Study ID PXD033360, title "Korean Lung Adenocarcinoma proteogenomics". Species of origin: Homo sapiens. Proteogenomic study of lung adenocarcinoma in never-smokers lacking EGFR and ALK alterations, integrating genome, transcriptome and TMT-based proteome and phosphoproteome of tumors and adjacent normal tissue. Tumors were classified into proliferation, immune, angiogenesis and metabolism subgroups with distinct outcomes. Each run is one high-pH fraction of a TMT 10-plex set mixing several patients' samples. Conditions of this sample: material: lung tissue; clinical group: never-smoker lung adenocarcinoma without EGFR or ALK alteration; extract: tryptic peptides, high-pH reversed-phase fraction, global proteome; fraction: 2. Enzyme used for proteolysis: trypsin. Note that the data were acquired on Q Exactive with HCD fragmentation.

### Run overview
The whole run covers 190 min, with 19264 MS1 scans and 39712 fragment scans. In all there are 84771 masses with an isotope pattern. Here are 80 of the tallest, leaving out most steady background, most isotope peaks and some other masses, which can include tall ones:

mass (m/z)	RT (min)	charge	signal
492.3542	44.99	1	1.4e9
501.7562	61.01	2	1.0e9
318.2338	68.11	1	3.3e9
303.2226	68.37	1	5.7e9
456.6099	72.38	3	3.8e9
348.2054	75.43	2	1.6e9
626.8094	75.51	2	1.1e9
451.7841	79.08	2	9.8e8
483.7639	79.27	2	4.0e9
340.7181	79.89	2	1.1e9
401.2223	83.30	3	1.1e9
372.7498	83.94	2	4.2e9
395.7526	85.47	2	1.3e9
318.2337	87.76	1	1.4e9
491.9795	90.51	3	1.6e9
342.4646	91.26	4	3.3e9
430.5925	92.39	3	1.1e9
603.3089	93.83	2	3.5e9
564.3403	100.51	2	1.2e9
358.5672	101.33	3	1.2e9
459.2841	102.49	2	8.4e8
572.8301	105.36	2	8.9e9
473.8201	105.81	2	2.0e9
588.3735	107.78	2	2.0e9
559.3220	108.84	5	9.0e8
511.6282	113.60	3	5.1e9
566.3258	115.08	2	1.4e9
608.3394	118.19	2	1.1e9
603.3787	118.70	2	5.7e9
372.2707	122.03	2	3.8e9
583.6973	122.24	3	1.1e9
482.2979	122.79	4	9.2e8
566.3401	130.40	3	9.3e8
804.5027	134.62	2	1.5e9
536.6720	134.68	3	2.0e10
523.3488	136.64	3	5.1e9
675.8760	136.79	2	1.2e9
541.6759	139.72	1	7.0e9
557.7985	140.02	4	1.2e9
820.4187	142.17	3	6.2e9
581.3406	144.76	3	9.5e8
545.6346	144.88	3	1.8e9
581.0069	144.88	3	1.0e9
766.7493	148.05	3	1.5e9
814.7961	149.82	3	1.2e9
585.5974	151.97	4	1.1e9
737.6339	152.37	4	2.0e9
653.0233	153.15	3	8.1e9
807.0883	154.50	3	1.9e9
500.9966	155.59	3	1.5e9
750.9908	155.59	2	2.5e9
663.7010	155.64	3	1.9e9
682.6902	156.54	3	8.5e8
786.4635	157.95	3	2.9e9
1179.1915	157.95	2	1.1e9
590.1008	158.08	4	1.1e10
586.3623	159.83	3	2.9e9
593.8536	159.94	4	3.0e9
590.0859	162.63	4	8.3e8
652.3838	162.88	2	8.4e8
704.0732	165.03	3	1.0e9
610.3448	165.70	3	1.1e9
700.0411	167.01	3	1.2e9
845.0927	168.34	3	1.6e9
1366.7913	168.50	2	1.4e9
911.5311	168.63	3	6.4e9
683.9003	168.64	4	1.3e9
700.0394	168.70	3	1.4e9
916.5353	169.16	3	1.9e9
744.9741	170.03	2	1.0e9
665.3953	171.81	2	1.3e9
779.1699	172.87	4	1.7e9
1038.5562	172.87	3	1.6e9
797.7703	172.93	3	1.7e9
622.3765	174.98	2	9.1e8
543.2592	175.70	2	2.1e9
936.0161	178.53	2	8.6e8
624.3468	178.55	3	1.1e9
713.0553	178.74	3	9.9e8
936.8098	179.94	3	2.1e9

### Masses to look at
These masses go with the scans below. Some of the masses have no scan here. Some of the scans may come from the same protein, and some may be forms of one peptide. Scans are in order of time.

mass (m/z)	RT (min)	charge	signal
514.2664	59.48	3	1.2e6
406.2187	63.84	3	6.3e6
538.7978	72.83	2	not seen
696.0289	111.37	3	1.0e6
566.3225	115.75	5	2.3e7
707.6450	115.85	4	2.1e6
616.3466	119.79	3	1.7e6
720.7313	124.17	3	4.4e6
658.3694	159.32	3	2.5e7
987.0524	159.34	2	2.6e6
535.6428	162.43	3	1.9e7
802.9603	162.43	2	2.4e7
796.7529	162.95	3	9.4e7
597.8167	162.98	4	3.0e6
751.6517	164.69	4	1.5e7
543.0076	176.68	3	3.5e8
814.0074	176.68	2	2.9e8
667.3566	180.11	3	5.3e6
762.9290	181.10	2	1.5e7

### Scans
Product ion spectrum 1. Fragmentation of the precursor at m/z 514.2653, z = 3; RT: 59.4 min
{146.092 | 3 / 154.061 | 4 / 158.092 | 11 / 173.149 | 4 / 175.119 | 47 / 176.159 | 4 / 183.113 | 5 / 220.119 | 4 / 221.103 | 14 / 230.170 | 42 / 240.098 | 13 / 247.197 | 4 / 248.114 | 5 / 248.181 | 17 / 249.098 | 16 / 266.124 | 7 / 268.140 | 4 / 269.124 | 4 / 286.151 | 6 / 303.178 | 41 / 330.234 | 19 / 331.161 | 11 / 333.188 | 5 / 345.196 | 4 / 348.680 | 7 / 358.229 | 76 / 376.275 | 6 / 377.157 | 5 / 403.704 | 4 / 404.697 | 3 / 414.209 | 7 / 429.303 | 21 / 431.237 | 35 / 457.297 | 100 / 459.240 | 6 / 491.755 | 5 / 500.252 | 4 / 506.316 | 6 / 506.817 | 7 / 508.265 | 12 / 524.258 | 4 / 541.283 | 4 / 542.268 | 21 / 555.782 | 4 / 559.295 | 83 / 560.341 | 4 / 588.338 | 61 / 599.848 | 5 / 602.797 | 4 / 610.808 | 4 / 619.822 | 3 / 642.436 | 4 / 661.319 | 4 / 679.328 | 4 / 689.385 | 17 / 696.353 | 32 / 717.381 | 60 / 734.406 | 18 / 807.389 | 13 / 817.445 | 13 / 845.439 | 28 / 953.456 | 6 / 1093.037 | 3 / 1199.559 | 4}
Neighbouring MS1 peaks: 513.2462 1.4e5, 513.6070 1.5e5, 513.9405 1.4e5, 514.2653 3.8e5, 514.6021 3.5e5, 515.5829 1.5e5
Fragment matches:
| m/z | ion |
|---|---|
| 457.297 | b2 |
| 559.295 | y4 |
| 358.229 | b1 |
| 588.338 | b3 |
| 717.381 | b4 |
| 175.119 | y1 |
| 230.170 | intact tag |
| 303.178 | y2 |
| 431.237 | y3 |
| 696.353 | y5 |
| 845.439 | b5 |
| 429.303 | a2 |
| 542.268 | y4-NH3 |
| 330.234 | a1 |
| 689.385 | a4 |
| 807.389 | y6-NH3 |
| 817.445 | a5 |
| 508.265 | parent-H2O^3 |
| 158.092 | y1-NH3 |
| 348.680 | y5^2 |
| 414.209 | y3-NH3 |
| 266.124 | internal QH |
| 953.456 | y7 |
| 286.151 | y2-NH3 |
| 491.755 | b6^2 |
| 541.283 | y4-H2O |
| 560.341 | a3 |
| 610.808 | b8-H2O^2 |
| 679.328 | y5-NH3 |
| 555.782 | b7^2 |
Candidates:
1) [+229.1629]-QVMEQHQQQR, 0.99
Source protein: Ena/VASP-like protein (EVL, Q9UI08)

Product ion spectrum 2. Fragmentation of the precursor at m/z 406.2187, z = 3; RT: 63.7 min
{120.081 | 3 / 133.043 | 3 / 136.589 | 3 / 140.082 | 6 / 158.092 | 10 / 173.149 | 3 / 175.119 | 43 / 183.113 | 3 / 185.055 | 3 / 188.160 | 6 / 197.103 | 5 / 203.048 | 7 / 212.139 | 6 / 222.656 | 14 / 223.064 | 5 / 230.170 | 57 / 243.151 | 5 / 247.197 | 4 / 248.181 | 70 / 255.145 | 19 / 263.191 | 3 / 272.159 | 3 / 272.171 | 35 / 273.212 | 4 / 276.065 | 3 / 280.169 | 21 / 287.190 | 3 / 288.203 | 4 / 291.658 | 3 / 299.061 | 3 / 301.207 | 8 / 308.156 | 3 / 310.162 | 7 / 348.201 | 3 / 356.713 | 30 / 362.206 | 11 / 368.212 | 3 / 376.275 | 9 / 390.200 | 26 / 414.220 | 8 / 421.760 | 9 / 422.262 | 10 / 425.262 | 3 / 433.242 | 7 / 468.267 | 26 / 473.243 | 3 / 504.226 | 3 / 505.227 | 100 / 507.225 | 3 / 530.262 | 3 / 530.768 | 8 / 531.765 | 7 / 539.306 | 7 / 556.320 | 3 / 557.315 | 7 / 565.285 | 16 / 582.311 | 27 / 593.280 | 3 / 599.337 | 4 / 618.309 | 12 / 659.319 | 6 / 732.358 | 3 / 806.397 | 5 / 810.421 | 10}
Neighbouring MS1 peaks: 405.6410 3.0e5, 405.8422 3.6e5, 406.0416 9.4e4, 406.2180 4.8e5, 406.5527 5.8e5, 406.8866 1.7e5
Fragment matches:
| m/z | ion |
|---|---|
| 505.227 | b2 |
| 230.170 | intact tag |
| 175.119 | y1 |
| 272.171 | y2 |
| 356.713 | y6^2 |
| 582.311 | y5-NH3 |
| 468.267 | y4-NH3 |
| 390.200 | b1 |
| 255.145 | y2-NH3 |
| 618.309 | b3 |
| 362.206 | a1 |
| 158.092 | y1-NH3 |
| 810.421 | y7-NH3 |
| 243.151 | y4^2 |
| 599.337 | y5 |
| 732.358 | b4 |
| 348.201 | y6-NH3^2 |
| 133.043 | Imm-C(cam) |
| 136.589 | y2^2 |
| 291.658 | y5-NH3^2 |
| 473.243 | b6^2 |
Candidates:
1) [+229.1629]-C[+57.0215]DLNGRPR, 0.99
Source protein: Protein OS-9 (OS9, Q13438)

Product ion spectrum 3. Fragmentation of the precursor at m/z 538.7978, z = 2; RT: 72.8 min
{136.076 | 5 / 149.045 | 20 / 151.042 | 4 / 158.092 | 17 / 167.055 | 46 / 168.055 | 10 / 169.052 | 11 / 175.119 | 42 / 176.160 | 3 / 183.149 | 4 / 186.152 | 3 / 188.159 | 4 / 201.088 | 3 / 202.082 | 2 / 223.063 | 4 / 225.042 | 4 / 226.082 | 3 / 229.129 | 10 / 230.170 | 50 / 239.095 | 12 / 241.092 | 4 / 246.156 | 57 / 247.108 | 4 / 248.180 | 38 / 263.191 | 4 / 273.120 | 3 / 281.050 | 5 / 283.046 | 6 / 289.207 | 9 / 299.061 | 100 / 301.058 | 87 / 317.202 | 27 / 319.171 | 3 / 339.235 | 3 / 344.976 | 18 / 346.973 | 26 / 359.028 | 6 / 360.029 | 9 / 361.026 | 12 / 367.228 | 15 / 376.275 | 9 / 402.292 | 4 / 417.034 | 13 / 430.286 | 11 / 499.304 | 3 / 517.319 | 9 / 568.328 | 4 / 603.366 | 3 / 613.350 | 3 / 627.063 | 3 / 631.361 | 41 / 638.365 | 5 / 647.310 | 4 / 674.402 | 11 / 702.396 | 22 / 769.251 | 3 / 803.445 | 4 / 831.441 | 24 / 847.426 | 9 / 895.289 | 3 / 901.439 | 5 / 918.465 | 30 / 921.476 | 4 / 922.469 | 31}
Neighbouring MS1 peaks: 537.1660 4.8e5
Fragment matches:
| m/z | ion |
|---|---|
| 246.156 | y2 |
| 230.170 | intact tag |
| 175.119 | y1 |
| 631.361 | b4 |
| 317.202 | b1 |
| 831.441 | b6 |
| 702.396 | b5 |
| 158.092 | y1-NH3 |
| 430.286 | b2 |
| 674.402 | a5 |
| 229.129 | y2-NH3 |
| 289.207 | a1 |
| 517.319 | b3 |
| 803.445 | a6 |
| 402.292 | a2 |
| 647.310 | y6 |
| 613.350 | b4-H2O |
| 603.366 | a4 |
| 273.120 | internal SNA |
| 499.304 | b3-H2O |
Candidates:
1) [+229.1629]-SISNAEAR, 0.99
Source protein: Laminin subunit alpha-2 (LAMA2, P24043)

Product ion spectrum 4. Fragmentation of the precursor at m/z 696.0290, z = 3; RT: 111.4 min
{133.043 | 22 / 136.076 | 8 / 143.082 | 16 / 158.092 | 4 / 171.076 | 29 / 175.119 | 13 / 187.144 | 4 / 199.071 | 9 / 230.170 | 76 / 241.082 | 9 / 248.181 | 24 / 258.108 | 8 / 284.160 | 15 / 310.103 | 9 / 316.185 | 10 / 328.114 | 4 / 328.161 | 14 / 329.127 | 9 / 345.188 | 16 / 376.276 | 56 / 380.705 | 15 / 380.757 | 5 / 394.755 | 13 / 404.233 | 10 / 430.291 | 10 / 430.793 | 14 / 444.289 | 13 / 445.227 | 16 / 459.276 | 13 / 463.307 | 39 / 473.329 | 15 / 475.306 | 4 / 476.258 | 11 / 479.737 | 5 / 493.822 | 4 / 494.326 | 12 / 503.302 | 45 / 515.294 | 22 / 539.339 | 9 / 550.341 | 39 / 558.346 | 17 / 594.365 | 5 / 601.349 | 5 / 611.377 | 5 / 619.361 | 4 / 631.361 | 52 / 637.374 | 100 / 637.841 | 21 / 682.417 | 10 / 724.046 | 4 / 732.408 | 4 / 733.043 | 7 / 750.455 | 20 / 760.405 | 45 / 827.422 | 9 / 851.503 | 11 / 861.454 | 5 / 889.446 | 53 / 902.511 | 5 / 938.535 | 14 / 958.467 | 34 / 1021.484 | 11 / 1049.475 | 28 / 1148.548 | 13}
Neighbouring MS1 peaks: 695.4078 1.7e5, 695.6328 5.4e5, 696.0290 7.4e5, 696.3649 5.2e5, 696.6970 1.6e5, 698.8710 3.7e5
Fragment matches:
| m/z | ion |
|---|---|
| 637.374 | y4 |
| 230.170 | intact tag |
| 376.276 | y1 |
| 889.446 | b6 |
| 631.361 | b4 |
| 503.302 | b3 |
| 760.405 | b5 |
| 550.341 | y3 |
| 463.307 | y2 |
| 1049.475 | b7 |
| 133.043 | Imm-C(cam) |
| 750.455 | y5 |
| 938.535 | y7 |
| 1148.548 | b8 |
| 1021.484 | a7 |
| 851.503 | y6 |
| 404.233 | b2 |
| 258.108 | internal QE |
| 861.454 | a6 |
| 732.408 | a5 |
| 475.306 | a3 |
| 619.361 | y4-H2O |
Candidates:
1) [+229.1629]-SSVQEEC[+57.0215]VSTISSSK[+229.1629], 0.99
Source protein: tRNA methyltransferase 10 homolog C (TRMT10C, Q7L0Y3)

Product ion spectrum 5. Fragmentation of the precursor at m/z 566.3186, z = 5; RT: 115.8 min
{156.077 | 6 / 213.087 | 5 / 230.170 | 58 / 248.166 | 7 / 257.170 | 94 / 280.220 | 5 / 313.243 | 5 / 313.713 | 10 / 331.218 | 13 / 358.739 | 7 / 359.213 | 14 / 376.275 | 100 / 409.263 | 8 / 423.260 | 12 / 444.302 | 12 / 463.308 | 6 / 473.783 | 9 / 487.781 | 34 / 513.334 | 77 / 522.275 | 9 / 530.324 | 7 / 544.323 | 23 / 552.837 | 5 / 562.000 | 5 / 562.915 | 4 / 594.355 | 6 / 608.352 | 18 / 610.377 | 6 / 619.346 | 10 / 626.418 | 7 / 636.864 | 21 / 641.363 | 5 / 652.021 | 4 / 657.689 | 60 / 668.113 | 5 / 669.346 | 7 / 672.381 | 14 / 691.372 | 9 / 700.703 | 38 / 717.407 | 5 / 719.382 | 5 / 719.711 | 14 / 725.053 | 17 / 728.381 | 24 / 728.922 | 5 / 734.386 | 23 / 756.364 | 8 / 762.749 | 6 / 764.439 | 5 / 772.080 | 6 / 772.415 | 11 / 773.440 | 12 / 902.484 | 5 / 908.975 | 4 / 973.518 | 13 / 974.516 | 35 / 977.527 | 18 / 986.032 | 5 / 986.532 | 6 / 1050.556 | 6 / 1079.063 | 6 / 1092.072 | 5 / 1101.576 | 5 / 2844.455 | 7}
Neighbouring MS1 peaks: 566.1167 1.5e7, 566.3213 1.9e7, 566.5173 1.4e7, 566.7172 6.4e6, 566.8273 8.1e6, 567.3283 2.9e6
Fragment matches:
| m/z | ion |
|---|---|
| 376.275 | y1 |
| 257.170 | y2^2 |
| 513.334 | y2 |
| 657.689 | b14^3 |
| 230.170 | intact tag |
| 700.703 | b15^3 |
| 487.781 | b4^2 |
| 544.323 | b5^2 |
| 734.386 | b16^3 |
| 636.864 | b7^2 |
| 608.352 | b6^2 |
| 672.381 | b8^2 |
| 423.260 | b3^2 |
| 772.415 | b17^3 13C |
| 313.713 | y3^2 |
| 619.346 | b13^3 |
| 358.739 | b2^2 |
| 626.418 | y3 |
| 1050.556 | b15^2 |
| 986.532 | b14^2 13C |
| 772.080 | b17^3 |
| 1092.072 | b16-H2O^2 |
| 728.922 | b9^2 |
| 562.000 | b11^3 |
| 764.439 | b10^2 |
| 986.032 | b14^2 |
Candidates:
1) [+229.1629]-K[+229.1629]EEELQGALARGDDETLHK[+229.1629] at M+1, 0.99
Source protein: Myosin-10 (MYH10, P35580)

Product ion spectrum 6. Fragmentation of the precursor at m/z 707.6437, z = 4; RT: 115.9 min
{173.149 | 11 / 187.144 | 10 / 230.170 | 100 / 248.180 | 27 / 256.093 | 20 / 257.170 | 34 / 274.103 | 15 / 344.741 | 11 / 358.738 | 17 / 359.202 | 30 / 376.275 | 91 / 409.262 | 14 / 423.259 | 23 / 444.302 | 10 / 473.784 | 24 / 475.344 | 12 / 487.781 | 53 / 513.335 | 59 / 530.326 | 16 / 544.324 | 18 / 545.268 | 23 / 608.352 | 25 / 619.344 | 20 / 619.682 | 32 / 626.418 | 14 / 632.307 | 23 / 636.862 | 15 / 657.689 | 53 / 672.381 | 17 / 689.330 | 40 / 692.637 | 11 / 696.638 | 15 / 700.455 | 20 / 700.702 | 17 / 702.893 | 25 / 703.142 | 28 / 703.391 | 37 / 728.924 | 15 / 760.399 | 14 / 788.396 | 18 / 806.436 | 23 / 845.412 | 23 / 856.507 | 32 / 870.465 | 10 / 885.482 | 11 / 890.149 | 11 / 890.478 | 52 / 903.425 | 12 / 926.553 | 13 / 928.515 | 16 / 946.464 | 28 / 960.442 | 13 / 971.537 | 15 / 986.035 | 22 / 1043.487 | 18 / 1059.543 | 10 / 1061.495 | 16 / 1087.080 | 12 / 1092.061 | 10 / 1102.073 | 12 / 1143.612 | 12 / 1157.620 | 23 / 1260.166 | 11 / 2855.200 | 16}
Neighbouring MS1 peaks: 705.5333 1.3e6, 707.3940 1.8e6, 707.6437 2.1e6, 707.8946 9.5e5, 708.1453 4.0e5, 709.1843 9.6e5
Fragment matches:
| m/z | ion |
|---|---|
| 230.170 | intact tag |
| 376.275 | y1 |
| 513.335 | y2 |
| 657.689 | b14^3 |
| 487.781 | b4^2 |
| 703.391 | parent-NH3^4 13C |
| 257.170 | y2^2 |
| 619.682 | b13^3 13C |
| 856.507 | y5 |
| 703.142 | parent-NH3^4 |
| 702.893 | parent-H2O^4 |
| 608.352 | b6^2 |
| 1157.620 | b17^2 |
| 423.259 | b3^2 |
| 806.436 | y13^2 |
| 986.035 | b14^2 |
| 619.344 | b13^3 |
| 544.324 | b5^2 |
| 672.381 | b8^2 |
| 358.738 | b2^2 |
| 700.702 | b15^3 |
| 928.515 | b13^2 |
| 728.924 | b9^2 |
| 636.862 | b7^2 |
| 971.537 | y6 |
| 626.418 | y3 |
| 870.465 | y14^2 |
| 1092.061 | b16-H2O^2 |
Candidates:
1) [+229.1629]-K[+229.1629]EEELQGALARGDDETLHK[+229.1629] at M+1, 0.99
Source protein: Myosin-10 (MYH10, P35580)

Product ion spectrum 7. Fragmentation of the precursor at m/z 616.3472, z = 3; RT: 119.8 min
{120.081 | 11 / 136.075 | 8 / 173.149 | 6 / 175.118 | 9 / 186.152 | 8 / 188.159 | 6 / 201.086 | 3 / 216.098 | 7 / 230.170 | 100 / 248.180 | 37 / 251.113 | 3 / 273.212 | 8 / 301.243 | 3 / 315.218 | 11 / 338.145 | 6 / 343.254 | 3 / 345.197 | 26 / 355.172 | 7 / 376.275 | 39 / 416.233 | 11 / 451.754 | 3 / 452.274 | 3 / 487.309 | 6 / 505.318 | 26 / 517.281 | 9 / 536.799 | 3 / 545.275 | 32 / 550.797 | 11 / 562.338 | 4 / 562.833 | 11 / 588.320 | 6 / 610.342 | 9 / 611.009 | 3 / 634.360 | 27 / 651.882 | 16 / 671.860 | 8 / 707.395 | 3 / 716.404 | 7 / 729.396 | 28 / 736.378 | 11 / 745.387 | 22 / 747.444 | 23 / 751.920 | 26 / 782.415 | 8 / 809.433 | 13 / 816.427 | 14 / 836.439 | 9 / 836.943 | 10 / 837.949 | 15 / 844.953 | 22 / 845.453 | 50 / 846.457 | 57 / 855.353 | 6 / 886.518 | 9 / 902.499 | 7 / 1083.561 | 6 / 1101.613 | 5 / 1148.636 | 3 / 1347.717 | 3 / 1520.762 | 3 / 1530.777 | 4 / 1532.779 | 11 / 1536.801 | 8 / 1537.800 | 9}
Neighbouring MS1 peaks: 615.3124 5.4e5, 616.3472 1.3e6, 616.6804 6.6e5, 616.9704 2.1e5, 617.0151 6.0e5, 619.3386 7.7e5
Fragment matches:
| m/z | ion |
|---|---|
| 230.170 | intact tag |
| 376.275 | y1 |
| 545.275 | b3 |
| 729.396 | b5 |
| 634.360 | y3 |
| 505.318 | y2 |
| 751.920 | y11^2 |
| 345.197 | b1 |
| 747.444 | y4 |
| 651.882 | y9^2 |
| 816.427 | b6 |
| 550.797 | b8^2 |
| 416.233 | b2 |
| 736.378 | b11^2 |
| 517.281 | a3 |
| 886.518 | y5-NH3 |
| 610.342 | parent-H2O^3 |
| 671.860 | b10^2 |
| 216.098 | internal SQ |
| 716.404 | y10^2 |
| 1083.561 | b8-NH3 |
| 487.309 | y2-H2O |
| 1101.613 | y7-NH3 |
| 201.086 | internal AE |
| 707.395 | y10-H2O^2 |
| 452.274 | y5^2 |
Candidates:
1) [+229.1629]-DAEALSQRLEEK[+229.1629], 0.99
Source protein: Myosin-10 (MYH10, P35580)

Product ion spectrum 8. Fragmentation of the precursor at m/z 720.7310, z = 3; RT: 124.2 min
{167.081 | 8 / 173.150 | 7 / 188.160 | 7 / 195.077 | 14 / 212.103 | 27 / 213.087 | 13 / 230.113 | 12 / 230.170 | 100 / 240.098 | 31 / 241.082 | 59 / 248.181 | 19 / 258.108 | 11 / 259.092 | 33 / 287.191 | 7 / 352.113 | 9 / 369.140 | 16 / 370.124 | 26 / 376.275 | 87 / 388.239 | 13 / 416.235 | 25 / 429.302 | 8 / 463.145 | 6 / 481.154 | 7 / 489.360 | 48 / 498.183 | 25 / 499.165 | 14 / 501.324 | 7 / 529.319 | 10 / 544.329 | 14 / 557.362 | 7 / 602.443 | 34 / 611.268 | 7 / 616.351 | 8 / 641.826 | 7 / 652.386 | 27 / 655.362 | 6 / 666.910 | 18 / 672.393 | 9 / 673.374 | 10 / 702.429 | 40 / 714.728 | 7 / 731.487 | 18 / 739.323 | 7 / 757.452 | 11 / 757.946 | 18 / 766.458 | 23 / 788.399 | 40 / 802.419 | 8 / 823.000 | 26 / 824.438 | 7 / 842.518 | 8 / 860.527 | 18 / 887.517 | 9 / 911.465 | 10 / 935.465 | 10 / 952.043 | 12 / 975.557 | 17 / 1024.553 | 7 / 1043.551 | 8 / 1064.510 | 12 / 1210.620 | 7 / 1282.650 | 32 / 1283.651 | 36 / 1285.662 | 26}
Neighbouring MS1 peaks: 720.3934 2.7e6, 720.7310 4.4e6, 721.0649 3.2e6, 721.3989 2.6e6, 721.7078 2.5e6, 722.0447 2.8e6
Fragment matches:
| m/z | ion |
|---|---|
| 230.170 | intact tag |
| 376.275 | y1 |
| 241.082 | b2-NH3 |
| 489.360 | y2 |
| 702.429 | y8^2 |
| 1283.651 | b9-H2O 13C |
| 602.443 | y3 |
| 259.092 | internal EE |
| 1282.650 | b9-H2O |
| 240.098 | b2-H2O |
| 823.000 | y10^2 |
| 370.124 | b3-NH3 |
| 498.183 | b4-H2O |
| 766.458 | y9^2 |
| 666.910 | y7^2 |
| 757.946 | y9-NH3^2 |
| 860.527 | y5 |
| 731.487 | y4 |
| 975.557 | y6 |
| 369.140 | b3-H2O |
| 544.329 | internal AK[+229.1629]D |
| 499.165 | b4-NH3 |
| 952.043 | y12^2 |
| 230.113 | a2 |
| 757.452 | y9-H2O^2 |
| 258.108 | b2 |
| 673.374 | internal AK[+229.1629]DE |
| 887.517 | y11^2 |
| 429.302 | internal AK[+229.1629] |
| 842.518 | y5-H2O |
| 557.362 | internal QAK[+229.1629] |
| 714.728 | parent-H2O^3 |
| 641.826 | b9-H2O^2 |
| 611.268 | b5-H2O |
| 739.323 | b6-H2O |
Candidates:
1) QEEELQAK[+229.1629]DEELLK[+229.1629], 0.99
Source protein: Myosin-10 (MYH10, P35580)

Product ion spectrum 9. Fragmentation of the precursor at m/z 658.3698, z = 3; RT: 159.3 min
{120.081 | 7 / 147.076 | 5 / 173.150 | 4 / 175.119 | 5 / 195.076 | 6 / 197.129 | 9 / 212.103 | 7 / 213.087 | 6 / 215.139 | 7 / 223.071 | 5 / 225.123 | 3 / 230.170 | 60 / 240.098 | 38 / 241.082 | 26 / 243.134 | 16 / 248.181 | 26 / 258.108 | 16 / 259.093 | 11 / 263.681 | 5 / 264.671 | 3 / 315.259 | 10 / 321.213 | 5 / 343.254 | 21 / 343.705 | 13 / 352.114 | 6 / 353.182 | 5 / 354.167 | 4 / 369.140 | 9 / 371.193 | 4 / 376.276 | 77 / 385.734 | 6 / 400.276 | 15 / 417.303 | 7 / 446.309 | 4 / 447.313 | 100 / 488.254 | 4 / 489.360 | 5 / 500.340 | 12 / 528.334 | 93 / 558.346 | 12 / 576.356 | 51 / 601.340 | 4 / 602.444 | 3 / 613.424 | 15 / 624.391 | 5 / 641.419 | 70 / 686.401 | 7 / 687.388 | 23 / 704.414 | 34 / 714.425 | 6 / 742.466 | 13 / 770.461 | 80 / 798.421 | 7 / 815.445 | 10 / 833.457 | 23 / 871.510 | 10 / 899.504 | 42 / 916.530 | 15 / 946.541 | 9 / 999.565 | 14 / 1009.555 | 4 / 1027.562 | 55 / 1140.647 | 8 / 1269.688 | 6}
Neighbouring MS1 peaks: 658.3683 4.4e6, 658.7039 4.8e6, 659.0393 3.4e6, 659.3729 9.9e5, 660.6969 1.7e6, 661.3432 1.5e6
Fragment matches:
| m/z | ion |
|---|---|
| 447.313 | y2 |
| 528.334 | b3 |
| 770.461 | b5 |
| 376.276 | y1 |
| 641.419 | b4 |
| 230.170 | intact tag |
| 1027.562 | b7 |
| 576.356 | y3 |
| 899.504 | b6 |
| 240.098 | internal EQ-H2O |
| 704.414 | y4 |
| 241.082 | internal EE-H2O |
| 833.457 | y5 |
| 687.388 | y4-NH3 |
| 343.254 | b1 |
| 258.108 | internal EQ |
| 243.134 | internal LE |
| 613.424 | a4 |
| 400.276 | b2 |
| 999.565 | a7 |
| 343.705 | y4-H2O^2 |
| 742.466 | a5 |
| 500.340 | a3 |
| 558.346 | y3-H2O |
| 259.093 | internal EE |
| 871.510 | a6 |
| 315.259 | a1 |
| 815.445 | y5-H2O |
| 946.541 | y6 |
| 1140.647 | b8 |
| 215.139 | internal LE-CO |
| 686.401 | y4-H2O |
| 1269.688 | b9 |
| 624.391 | b4-NH3 |
| 353.182 | internal QLE-H2O |
| 1009.555 | b7-H2O |
| 371.193 | internal QLE |
| 225.123 | internal LE-H2O |
Candidates:
1) [+229.1629]-IGQLEEQLEQEAK[+229.1629], 0.99
Source protein: Myosin-10 (MYH10, P35580)

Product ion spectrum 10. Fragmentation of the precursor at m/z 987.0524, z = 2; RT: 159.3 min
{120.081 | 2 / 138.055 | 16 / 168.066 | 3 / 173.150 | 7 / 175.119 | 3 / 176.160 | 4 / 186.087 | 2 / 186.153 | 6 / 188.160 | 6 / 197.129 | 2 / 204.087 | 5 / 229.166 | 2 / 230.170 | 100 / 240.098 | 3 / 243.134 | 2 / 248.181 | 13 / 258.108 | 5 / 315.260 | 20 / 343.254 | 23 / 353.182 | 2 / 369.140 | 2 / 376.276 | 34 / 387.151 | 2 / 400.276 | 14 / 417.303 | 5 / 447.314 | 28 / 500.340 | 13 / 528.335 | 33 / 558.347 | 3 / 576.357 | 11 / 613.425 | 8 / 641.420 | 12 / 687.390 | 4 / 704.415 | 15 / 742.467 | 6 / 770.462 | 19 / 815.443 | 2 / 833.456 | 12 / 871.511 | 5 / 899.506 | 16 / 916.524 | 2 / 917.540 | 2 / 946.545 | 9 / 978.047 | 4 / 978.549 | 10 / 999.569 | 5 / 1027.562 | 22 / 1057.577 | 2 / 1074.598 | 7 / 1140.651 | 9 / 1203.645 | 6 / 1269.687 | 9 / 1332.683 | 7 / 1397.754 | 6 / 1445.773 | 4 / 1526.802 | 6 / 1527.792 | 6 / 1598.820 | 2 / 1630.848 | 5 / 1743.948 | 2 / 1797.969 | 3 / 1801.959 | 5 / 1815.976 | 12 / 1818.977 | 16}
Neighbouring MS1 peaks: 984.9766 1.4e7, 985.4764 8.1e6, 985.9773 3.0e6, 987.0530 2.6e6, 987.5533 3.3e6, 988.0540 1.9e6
The same neutral mass as scan 9, at another charge and at about the same time. Recurring here: that scan's b8, b9, y1, y2, y3, y4, y5 and y6.
Fragment matches:
| m/z | ion |
|---|---|
| 230.170 | intact tag |
| 376.276 | y1 |
| 528.335 | b3 |
| 447.314 | y2 |
| 343.254 | b1 |
| 1027.562 | b7 |
| 315.260 | a1 |
| 770.462 | b5 |
| 899.506 | b6 |
| 704.415 | y4 |
| 400.276 | b2 |
| 500.340 | a3 |
| 641.420 | b4 |
| 833.456 | y5 |
| 576.357 | y3 |
| 978.549 | parent-NH3^2 |
| 1269.687 | b9 |
| 946.545 | y6 |
| 1140.651 | b8 |
| 613.425 | a4 |
| 1332.683 | y9 |
| 1074.598 | y7 |
| 742.467 | a5 |
| 1526.802 | b11 |
| 1203.645 | y8 |
| 1397.754 | b10 |
| 999.569 | a7 |
| 1630.848 | y12 |
| 871.511 | a6 |
| 258.108 | internal EQ |
| 1445.773 | y10 |
| 687.390 | y4-NH3 |
| 978.047 | parent-H2O^2 |
| 240.098 | internal EQ-H2O |
| 558.347 | y3-H2O |
| 186.087 | internal GQ |
| 1057.577 | y7-NH3 |
| 815.443 | y5-H2O |
| 369.140 | internal EEQ-H2O |
| 387.151 | internal EEQ |
| 243.134 | internal LE |
Candidates:
1) [+229.1629]-IGQLEEQLEQEAK[+229.1629], 0.99
Source protein: Myosin-10 (MYH10, P35580)

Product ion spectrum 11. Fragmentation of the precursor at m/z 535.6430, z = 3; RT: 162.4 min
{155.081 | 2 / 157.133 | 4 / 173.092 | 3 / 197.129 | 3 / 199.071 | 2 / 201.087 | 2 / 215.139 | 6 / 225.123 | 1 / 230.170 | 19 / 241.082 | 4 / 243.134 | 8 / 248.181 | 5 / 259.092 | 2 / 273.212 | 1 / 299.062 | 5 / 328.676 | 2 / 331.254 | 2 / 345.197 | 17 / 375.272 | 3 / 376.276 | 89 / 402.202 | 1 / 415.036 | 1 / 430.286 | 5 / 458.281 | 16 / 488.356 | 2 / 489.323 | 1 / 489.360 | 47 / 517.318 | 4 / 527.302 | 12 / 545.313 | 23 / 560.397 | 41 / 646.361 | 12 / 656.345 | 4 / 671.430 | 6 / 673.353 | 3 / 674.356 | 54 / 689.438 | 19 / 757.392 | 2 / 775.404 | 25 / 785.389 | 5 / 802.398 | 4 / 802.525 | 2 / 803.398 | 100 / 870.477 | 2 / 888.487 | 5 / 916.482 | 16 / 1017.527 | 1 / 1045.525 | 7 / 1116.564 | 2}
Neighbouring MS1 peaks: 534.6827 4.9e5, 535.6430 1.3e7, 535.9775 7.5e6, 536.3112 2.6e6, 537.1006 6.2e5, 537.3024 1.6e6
Fragment matches:
| m/z | ion |
|---|---|
| 803.398 | b5 |
| 376.276 | y1 |
| 674.356 | b4 |
| 489.360 | y2 |
| 560.397 | y3 |
| 775.404 | a5 |
| 545.313 | b3 |
| 230.170 | intact tag |
| 689.438 | y4 |
| 345.197 | b1 |
| 916.482 | b6 |
| 458.281 | b2 |
| 646.361 | a4 |
| 527.302 | b3-H2O |
| 243.134 | internal EL |
| 1045.525 | b7 |
| 671.430 | y4-H2O |
| 215.139 | internal EL-CO |
| 430.286 | a2 |
| 785.389 | b5-H2O |
| 888.487 | a6 |
| 517.318 | a3 |
| 656.345 | b4-H2O |
| 241.082 | internal EE-H2O |
| 173.092 | internal EA-CO |
| 802.525 | y5 |
| 259.092 | internal EE |
| 201.087 | internal EA |
| 1116.564 | b8 |
| 225.123 | internal EL-H2O |
| 1017.527 | a7 |
Candidates:
1) [+229.1629]-DLSEELEALK[+229.1629], 0.99
Source protein: Myosin-10 (MYH10, P35580)

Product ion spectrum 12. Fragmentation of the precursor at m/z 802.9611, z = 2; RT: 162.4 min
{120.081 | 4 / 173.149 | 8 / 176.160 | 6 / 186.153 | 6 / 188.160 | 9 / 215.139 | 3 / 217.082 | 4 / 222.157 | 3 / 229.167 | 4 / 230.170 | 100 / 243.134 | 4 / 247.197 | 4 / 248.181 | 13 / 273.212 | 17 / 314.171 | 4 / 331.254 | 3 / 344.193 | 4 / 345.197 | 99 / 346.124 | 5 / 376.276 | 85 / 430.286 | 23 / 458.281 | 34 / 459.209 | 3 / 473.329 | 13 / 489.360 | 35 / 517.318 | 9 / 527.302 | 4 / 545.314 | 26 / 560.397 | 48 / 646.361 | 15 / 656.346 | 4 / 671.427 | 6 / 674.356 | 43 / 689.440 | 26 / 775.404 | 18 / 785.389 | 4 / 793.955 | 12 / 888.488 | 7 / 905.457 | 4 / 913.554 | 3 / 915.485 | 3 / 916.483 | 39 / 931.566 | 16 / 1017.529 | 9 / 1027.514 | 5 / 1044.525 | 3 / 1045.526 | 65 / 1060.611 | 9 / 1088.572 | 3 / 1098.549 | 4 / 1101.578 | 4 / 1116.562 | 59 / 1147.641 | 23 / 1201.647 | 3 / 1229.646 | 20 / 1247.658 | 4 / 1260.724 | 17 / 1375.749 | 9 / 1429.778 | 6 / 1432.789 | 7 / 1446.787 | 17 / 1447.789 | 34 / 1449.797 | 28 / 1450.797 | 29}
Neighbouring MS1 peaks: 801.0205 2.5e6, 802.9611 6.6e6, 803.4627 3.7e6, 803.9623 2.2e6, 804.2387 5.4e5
The same neutral mass as scan 11, in a different charge state and at about the same time. Recurring here: scan 11's b4, b6, b7, b8, y1, y2, y3 and y4.
Fragment matches:
| m/z | ion |
|---|---|
| 230.170 | intact tag |
| 345.197 | b1 |
| 376.276 | y1 |
| 1045.526 | b7 |
| 1116.562 | b8 |
| 560.397 | y3 |
| 674.356 | b4 |
| 916.483 | b6 |
| 489.360 | y2 |
| 458.281 | b2 |
| 545.314 | b3 |
| 689.440 | y4 |
| 430.286 | a2 |
| 1147.641 | y8 |
| 1229.646 | b9 |
| 1260.724 | y9 |
| 931.566 | y6 |
| 646.361 | a4 |
| 793.955 | parent-H2O^2 |
| 1017.529 | a7 |
| 517.318 | a3 |
| 1060.611 | y7 |
| 888.488 | a6 |
| 671.427 | y4-H2O |
| 1027.514 | b7-H2O |
| 346.124 | internal SEE |
| 527.302 | b3-H2O |
| 656.346 | b4-H2O |
| 1098.549 | b8-H2O |
| 243.134 | internal EL |
| 785.389 | b5-H2O |
| 314.171 | internal LEA |
| 217.082 | internal SE |
| 913.554 | y6-H2O |
| 1201.647 | a9 |
| 459.209 | internal LSEE |
| 215.139 | internal EL-CO |
| 1088.572 | a8 |
Candidates:
1) [+229.1629]-DLSEELEALK[+229.1629], 0.99
Source protein: Myosin-10 (MYH10, P35580)

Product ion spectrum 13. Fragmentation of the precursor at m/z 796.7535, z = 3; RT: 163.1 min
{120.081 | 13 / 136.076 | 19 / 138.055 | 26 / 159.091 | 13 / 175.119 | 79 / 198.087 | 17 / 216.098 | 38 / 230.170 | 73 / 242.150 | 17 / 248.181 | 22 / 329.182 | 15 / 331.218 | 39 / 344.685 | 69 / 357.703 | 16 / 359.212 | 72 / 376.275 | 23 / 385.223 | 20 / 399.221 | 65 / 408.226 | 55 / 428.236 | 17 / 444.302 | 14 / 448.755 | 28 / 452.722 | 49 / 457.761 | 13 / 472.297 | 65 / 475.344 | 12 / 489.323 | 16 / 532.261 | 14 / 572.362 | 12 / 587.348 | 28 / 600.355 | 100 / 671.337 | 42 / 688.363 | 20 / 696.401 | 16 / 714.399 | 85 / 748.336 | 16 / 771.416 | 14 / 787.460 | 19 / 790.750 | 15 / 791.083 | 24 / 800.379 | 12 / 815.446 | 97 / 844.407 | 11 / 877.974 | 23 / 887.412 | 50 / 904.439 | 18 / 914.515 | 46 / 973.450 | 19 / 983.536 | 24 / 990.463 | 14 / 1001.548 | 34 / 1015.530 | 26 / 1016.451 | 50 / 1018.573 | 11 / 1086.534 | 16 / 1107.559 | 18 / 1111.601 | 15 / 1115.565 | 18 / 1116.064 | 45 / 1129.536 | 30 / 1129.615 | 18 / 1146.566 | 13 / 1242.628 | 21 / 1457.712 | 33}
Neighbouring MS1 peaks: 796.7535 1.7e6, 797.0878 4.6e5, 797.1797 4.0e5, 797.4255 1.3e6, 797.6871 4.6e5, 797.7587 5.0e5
Fragment matches:
| m/z | ion |
|---|---|
| 600.355 | b3 |
| 815.446 | b5 |
| 714.399 | b4 |
| 175.119 | y1 |
| 230.170 | intact tag |
| 359.212 | b1 |
| 344.685 | y5^2 |
| 472.297 | b2 |
| 1016.451 | y8-NH3 |
| 887.412 | y7-NH3 |
| 452.722 | y7^2 |
| 914.515 | b6 |
| 671.337 | y5-NH3 |
| 331.218 | y2 |
| 216.098 | internal NT |
| 1001.548 | b7 |
| 1457.712 | y12-NH3 |
| 1129.536 | y9-NH3 |
| 1015.530 | y17^2 |
| 791.083 | parent-NH3^3 |
| 983.536 | b7-H2O |
| 1242.628 | y10-NH3 |
| 688.363 | y5 |
| 904.439 | y7 |
| 1129.615 | b8 |
| 198.087 | internal NT-H2O |
| 428.236 | y3-NH3 |
| 242.150 | internal LQ |
| 1111.601 | b8-H2O |
| 790.750 | parent-H2O^3 |
| 329.182 | internal SQL |
| 444.302 | a2 |
| 159.091 | Imm-W |
| 1146.566 | y9 |
| 800.379 | y6-NH3 |
| 572.362 | a3 |
Candidates:
1) [+229.1629]-ELQNTVSQLLESEGWNRR, 0.99
Source protein: tRNA methyltransferase 10 homolog C (TRMT10C, Q7L0Y3)

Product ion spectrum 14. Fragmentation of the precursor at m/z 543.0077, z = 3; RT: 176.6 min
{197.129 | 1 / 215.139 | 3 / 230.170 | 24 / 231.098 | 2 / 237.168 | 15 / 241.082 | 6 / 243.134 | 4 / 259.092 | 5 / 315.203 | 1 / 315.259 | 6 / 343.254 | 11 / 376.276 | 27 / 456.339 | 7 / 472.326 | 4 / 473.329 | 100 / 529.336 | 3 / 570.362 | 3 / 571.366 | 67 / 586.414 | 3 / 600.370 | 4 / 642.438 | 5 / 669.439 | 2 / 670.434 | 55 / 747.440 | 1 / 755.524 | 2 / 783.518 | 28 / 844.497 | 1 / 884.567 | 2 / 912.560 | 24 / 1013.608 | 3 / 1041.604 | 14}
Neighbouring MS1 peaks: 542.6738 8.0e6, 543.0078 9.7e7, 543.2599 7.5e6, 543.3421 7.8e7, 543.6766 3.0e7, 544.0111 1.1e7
Fragment matches:
| m/z | ion |
|---|---|
| 473.329 | y2 |
| 571.366 | b3 |
| 670.434 | b4 |
| 783.518 | b5 |
| 376.276 | y1 |
| 230.170 | intact tag |
| 912.560 | b6 |
| 237.168 | y2^2 |
| 1041.604 | b7 |
| 343.254 | b1 |
| 456.339 | b2 |
| 315.259 | a1 |
| 241.082 | internal EE-H2O |
| 259.092 | internal EE |
| 642.438 | a4 |
| 243.134 | internal LE |
| 586.414 | y3 |
| 1013.608 | a7 |
| 215.139 | internal LE-CO |
| 755.524 | a5 |
| 884.567 | a6 |
| 231.098 | internal EE-CO |
| 844.497 | y5 |
Candidates:
1) [+229.1629]-ILDVLEEIPK[+229.1629], 0.99
Source protein: NADH dehydrogenase [ubiquinone] 1 alpha subcomplex subunit 5 (NDUFA5, Q16718)

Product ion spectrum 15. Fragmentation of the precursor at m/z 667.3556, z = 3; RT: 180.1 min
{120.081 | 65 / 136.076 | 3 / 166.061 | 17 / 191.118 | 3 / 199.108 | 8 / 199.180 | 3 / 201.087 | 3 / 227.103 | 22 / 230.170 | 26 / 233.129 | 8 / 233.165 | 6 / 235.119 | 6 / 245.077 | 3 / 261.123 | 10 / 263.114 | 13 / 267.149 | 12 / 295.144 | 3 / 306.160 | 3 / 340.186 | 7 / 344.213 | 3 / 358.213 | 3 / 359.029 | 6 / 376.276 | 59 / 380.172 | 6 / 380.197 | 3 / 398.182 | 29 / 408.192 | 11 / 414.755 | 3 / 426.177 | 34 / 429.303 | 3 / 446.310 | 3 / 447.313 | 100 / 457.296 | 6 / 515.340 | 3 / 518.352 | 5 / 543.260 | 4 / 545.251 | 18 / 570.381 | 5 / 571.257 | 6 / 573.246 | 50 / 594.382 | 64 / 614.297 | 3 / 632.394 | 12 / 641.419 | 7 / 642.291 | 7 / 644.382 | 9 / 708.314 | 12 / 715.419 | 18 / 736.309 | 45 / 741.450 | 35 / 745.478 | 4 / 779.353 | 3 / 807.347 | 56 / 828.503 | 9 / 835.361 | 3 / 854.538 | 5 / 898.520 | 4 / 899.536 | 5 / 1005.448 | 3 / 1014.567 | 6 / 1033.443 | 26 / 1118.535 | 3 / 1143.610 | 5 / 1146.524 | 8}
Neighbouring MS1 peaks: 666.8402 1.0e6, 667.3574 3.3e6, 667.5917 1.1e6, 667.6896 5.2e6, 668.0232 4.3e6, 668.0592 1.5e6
Fragment matches: no ion series assigned
Candidates: none found

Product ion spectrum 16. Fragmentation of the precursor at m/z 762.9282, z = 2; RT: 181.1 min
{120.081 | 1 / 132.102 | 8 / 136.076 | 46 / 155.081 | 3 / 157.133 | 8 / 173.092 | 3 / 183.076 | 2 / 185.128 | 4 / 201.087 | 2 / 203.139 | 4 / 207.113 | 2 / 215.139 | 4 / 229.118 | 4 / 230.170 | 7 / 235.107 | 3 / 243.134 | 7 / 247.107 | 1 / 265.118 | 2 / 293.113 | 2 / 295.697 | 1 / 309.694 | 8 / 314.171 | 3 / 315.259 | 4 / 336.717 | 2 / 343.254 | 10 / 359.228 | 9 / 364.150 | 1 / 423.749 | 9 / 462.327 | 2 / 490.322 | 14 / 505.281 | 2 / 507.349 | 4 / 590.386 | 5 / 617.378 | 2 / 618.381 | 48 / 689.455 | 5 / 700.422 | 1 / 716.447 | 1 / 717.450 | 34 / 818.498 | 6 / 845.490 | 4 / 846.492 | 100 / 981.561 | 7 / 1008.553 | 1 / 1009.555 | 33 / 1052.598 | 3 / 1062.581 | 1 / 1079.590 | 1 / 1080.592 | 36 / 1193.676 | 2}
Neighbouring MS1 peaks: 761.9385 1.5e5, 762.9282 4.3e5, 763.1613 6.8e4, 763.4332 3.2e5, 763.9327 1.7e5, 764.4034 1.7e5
Fragment matches:
| m/z | ion |
|---|---|
| 846.492 | b5 |
| 618.381 | b3 |
| 136.076 | Imm-Y |
| 1080.592 | b7 |
| 717.450 | b4 |
| 1009.555 | b6 |
| 490.322 | b2 |
| 343.254 | b1 |
| 132.102 | y1 |
| 243.134 | internal IE |
| 981.561 | a6 |
| 230.170 | intact tag |
| 818.498 | a5 |
| 689.455 | a4 |
| 590.386 | a3 |
| 203.139 | y2 |
| 229.118 | internal VE |
| 315.259 | a1 |
| 185.128 | y2-H2O |
| 215.139 | internal IE-CO |
| 314.171 | y3-H2O |
| 1052.598 | a7 |
| 173.092 | internal EA-CO |
| 235.107 | internal YA |
| 183.076 | internal EA-H2O |
| 207.113 | internal YA-CO |
| 201.087 | internal EA |
| 1193.676 | b8 |
| 293.113 | internal EY |
| 462.327 | a2 |
| 265.118 | internal EY-CO |
| 700.422 | b4-NH3 |
| 1062.581 | b7-H2O |
| 120.081 | Imm-F |
| 364.150 | internal EYA |
Candidates:
1) [+229.1629]-LFQVEYAIEAI, 0.99
Source protein: Proteasome subunit alpha type-5 (PSMA5, P28066)

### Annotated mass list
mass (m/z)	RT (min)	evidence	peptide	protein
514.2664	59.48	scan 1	[+229.1629]-QVMEQHQQQR	EVL
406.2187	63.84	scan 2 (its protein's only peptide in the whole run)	[+229.1629]-C[+57.0215]DLNGRPR	OS9 (rests on one peptide)
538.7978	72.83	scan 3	[+229.1629]-SISNAEAR	LAMA2
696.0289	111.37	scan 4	[+229.1629]-SSVQEEC[+57.0215]VSTISSSK[+229.1629]	TRMT10C
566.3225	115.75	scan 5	[+229.1629]-K[+229.1629]EEELQGALARGDDETLHK[+229.1629] at M+1	MYH10
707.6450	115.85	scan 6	[+229.1629]-K[+229.1629]EEELQGALARGDDETLHK[+229.1629] at M+1	MYH10
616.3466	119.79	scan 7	[+229.1629]-DAEALSQRLEEK[+229.1629]	MYH10
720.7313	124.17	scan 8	QEEELQAK[+229.1629]DEELLK[+229.1629]	MYH10
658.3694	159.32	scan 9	[+229.1629]-IGQLEEQLEQEAK[+229.1629]	MYH10
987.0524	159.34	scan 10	[+229.1629]-IGQLEEQLEQEAK[+229.1629]	MYH10
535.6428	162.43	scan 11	[+229.1629]-DLSEELEALK[+229.1629]	MYH10
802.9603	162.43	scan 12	[+229.1629]-DLSEELEALK[+229.1629]	MYH10
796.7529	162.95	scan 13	[+229.1629]-ELQNTVSQLLESEGWNRR	TRMT10C
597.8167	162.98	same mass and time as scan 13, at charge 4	[+229.1629]-ELQNTVSQLLESEGWNRR	TRMT10C
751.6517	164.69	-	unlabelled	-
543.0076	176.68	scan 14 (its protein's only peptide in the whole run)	[+229.1629]-ILDVLEEIPK[+229.1629]	NDUFA5 (rests on one peptide)
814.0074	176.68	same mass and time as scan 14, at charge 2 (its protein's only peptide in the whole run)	[+229.1629]-ILDVLEEIPK[+229.1629]	NDUFA5 (rests on one peptide)
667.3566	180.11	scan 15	unlabelled	-
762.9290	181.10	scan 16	[+229.1629]-LFQVEYAIEAI	PSMA5

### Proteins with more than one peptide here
- Scans 4 and 13: 2 peptides of tRNA methyltransferase 10 homolog C (TRMT10C, Q7L0Y3). These scans cover residues 72-86 and 219-236 of its 403 residues.
- Scans 5, 6, 7, 8, 9, 10, 11 and 12: 5 peptides of Myosin-10 (MYH10, P35580). These scans cover residues 850-863, 1088-1106, 1143-1152, 1400-1411 and 1823-1835 of its 1976 residues.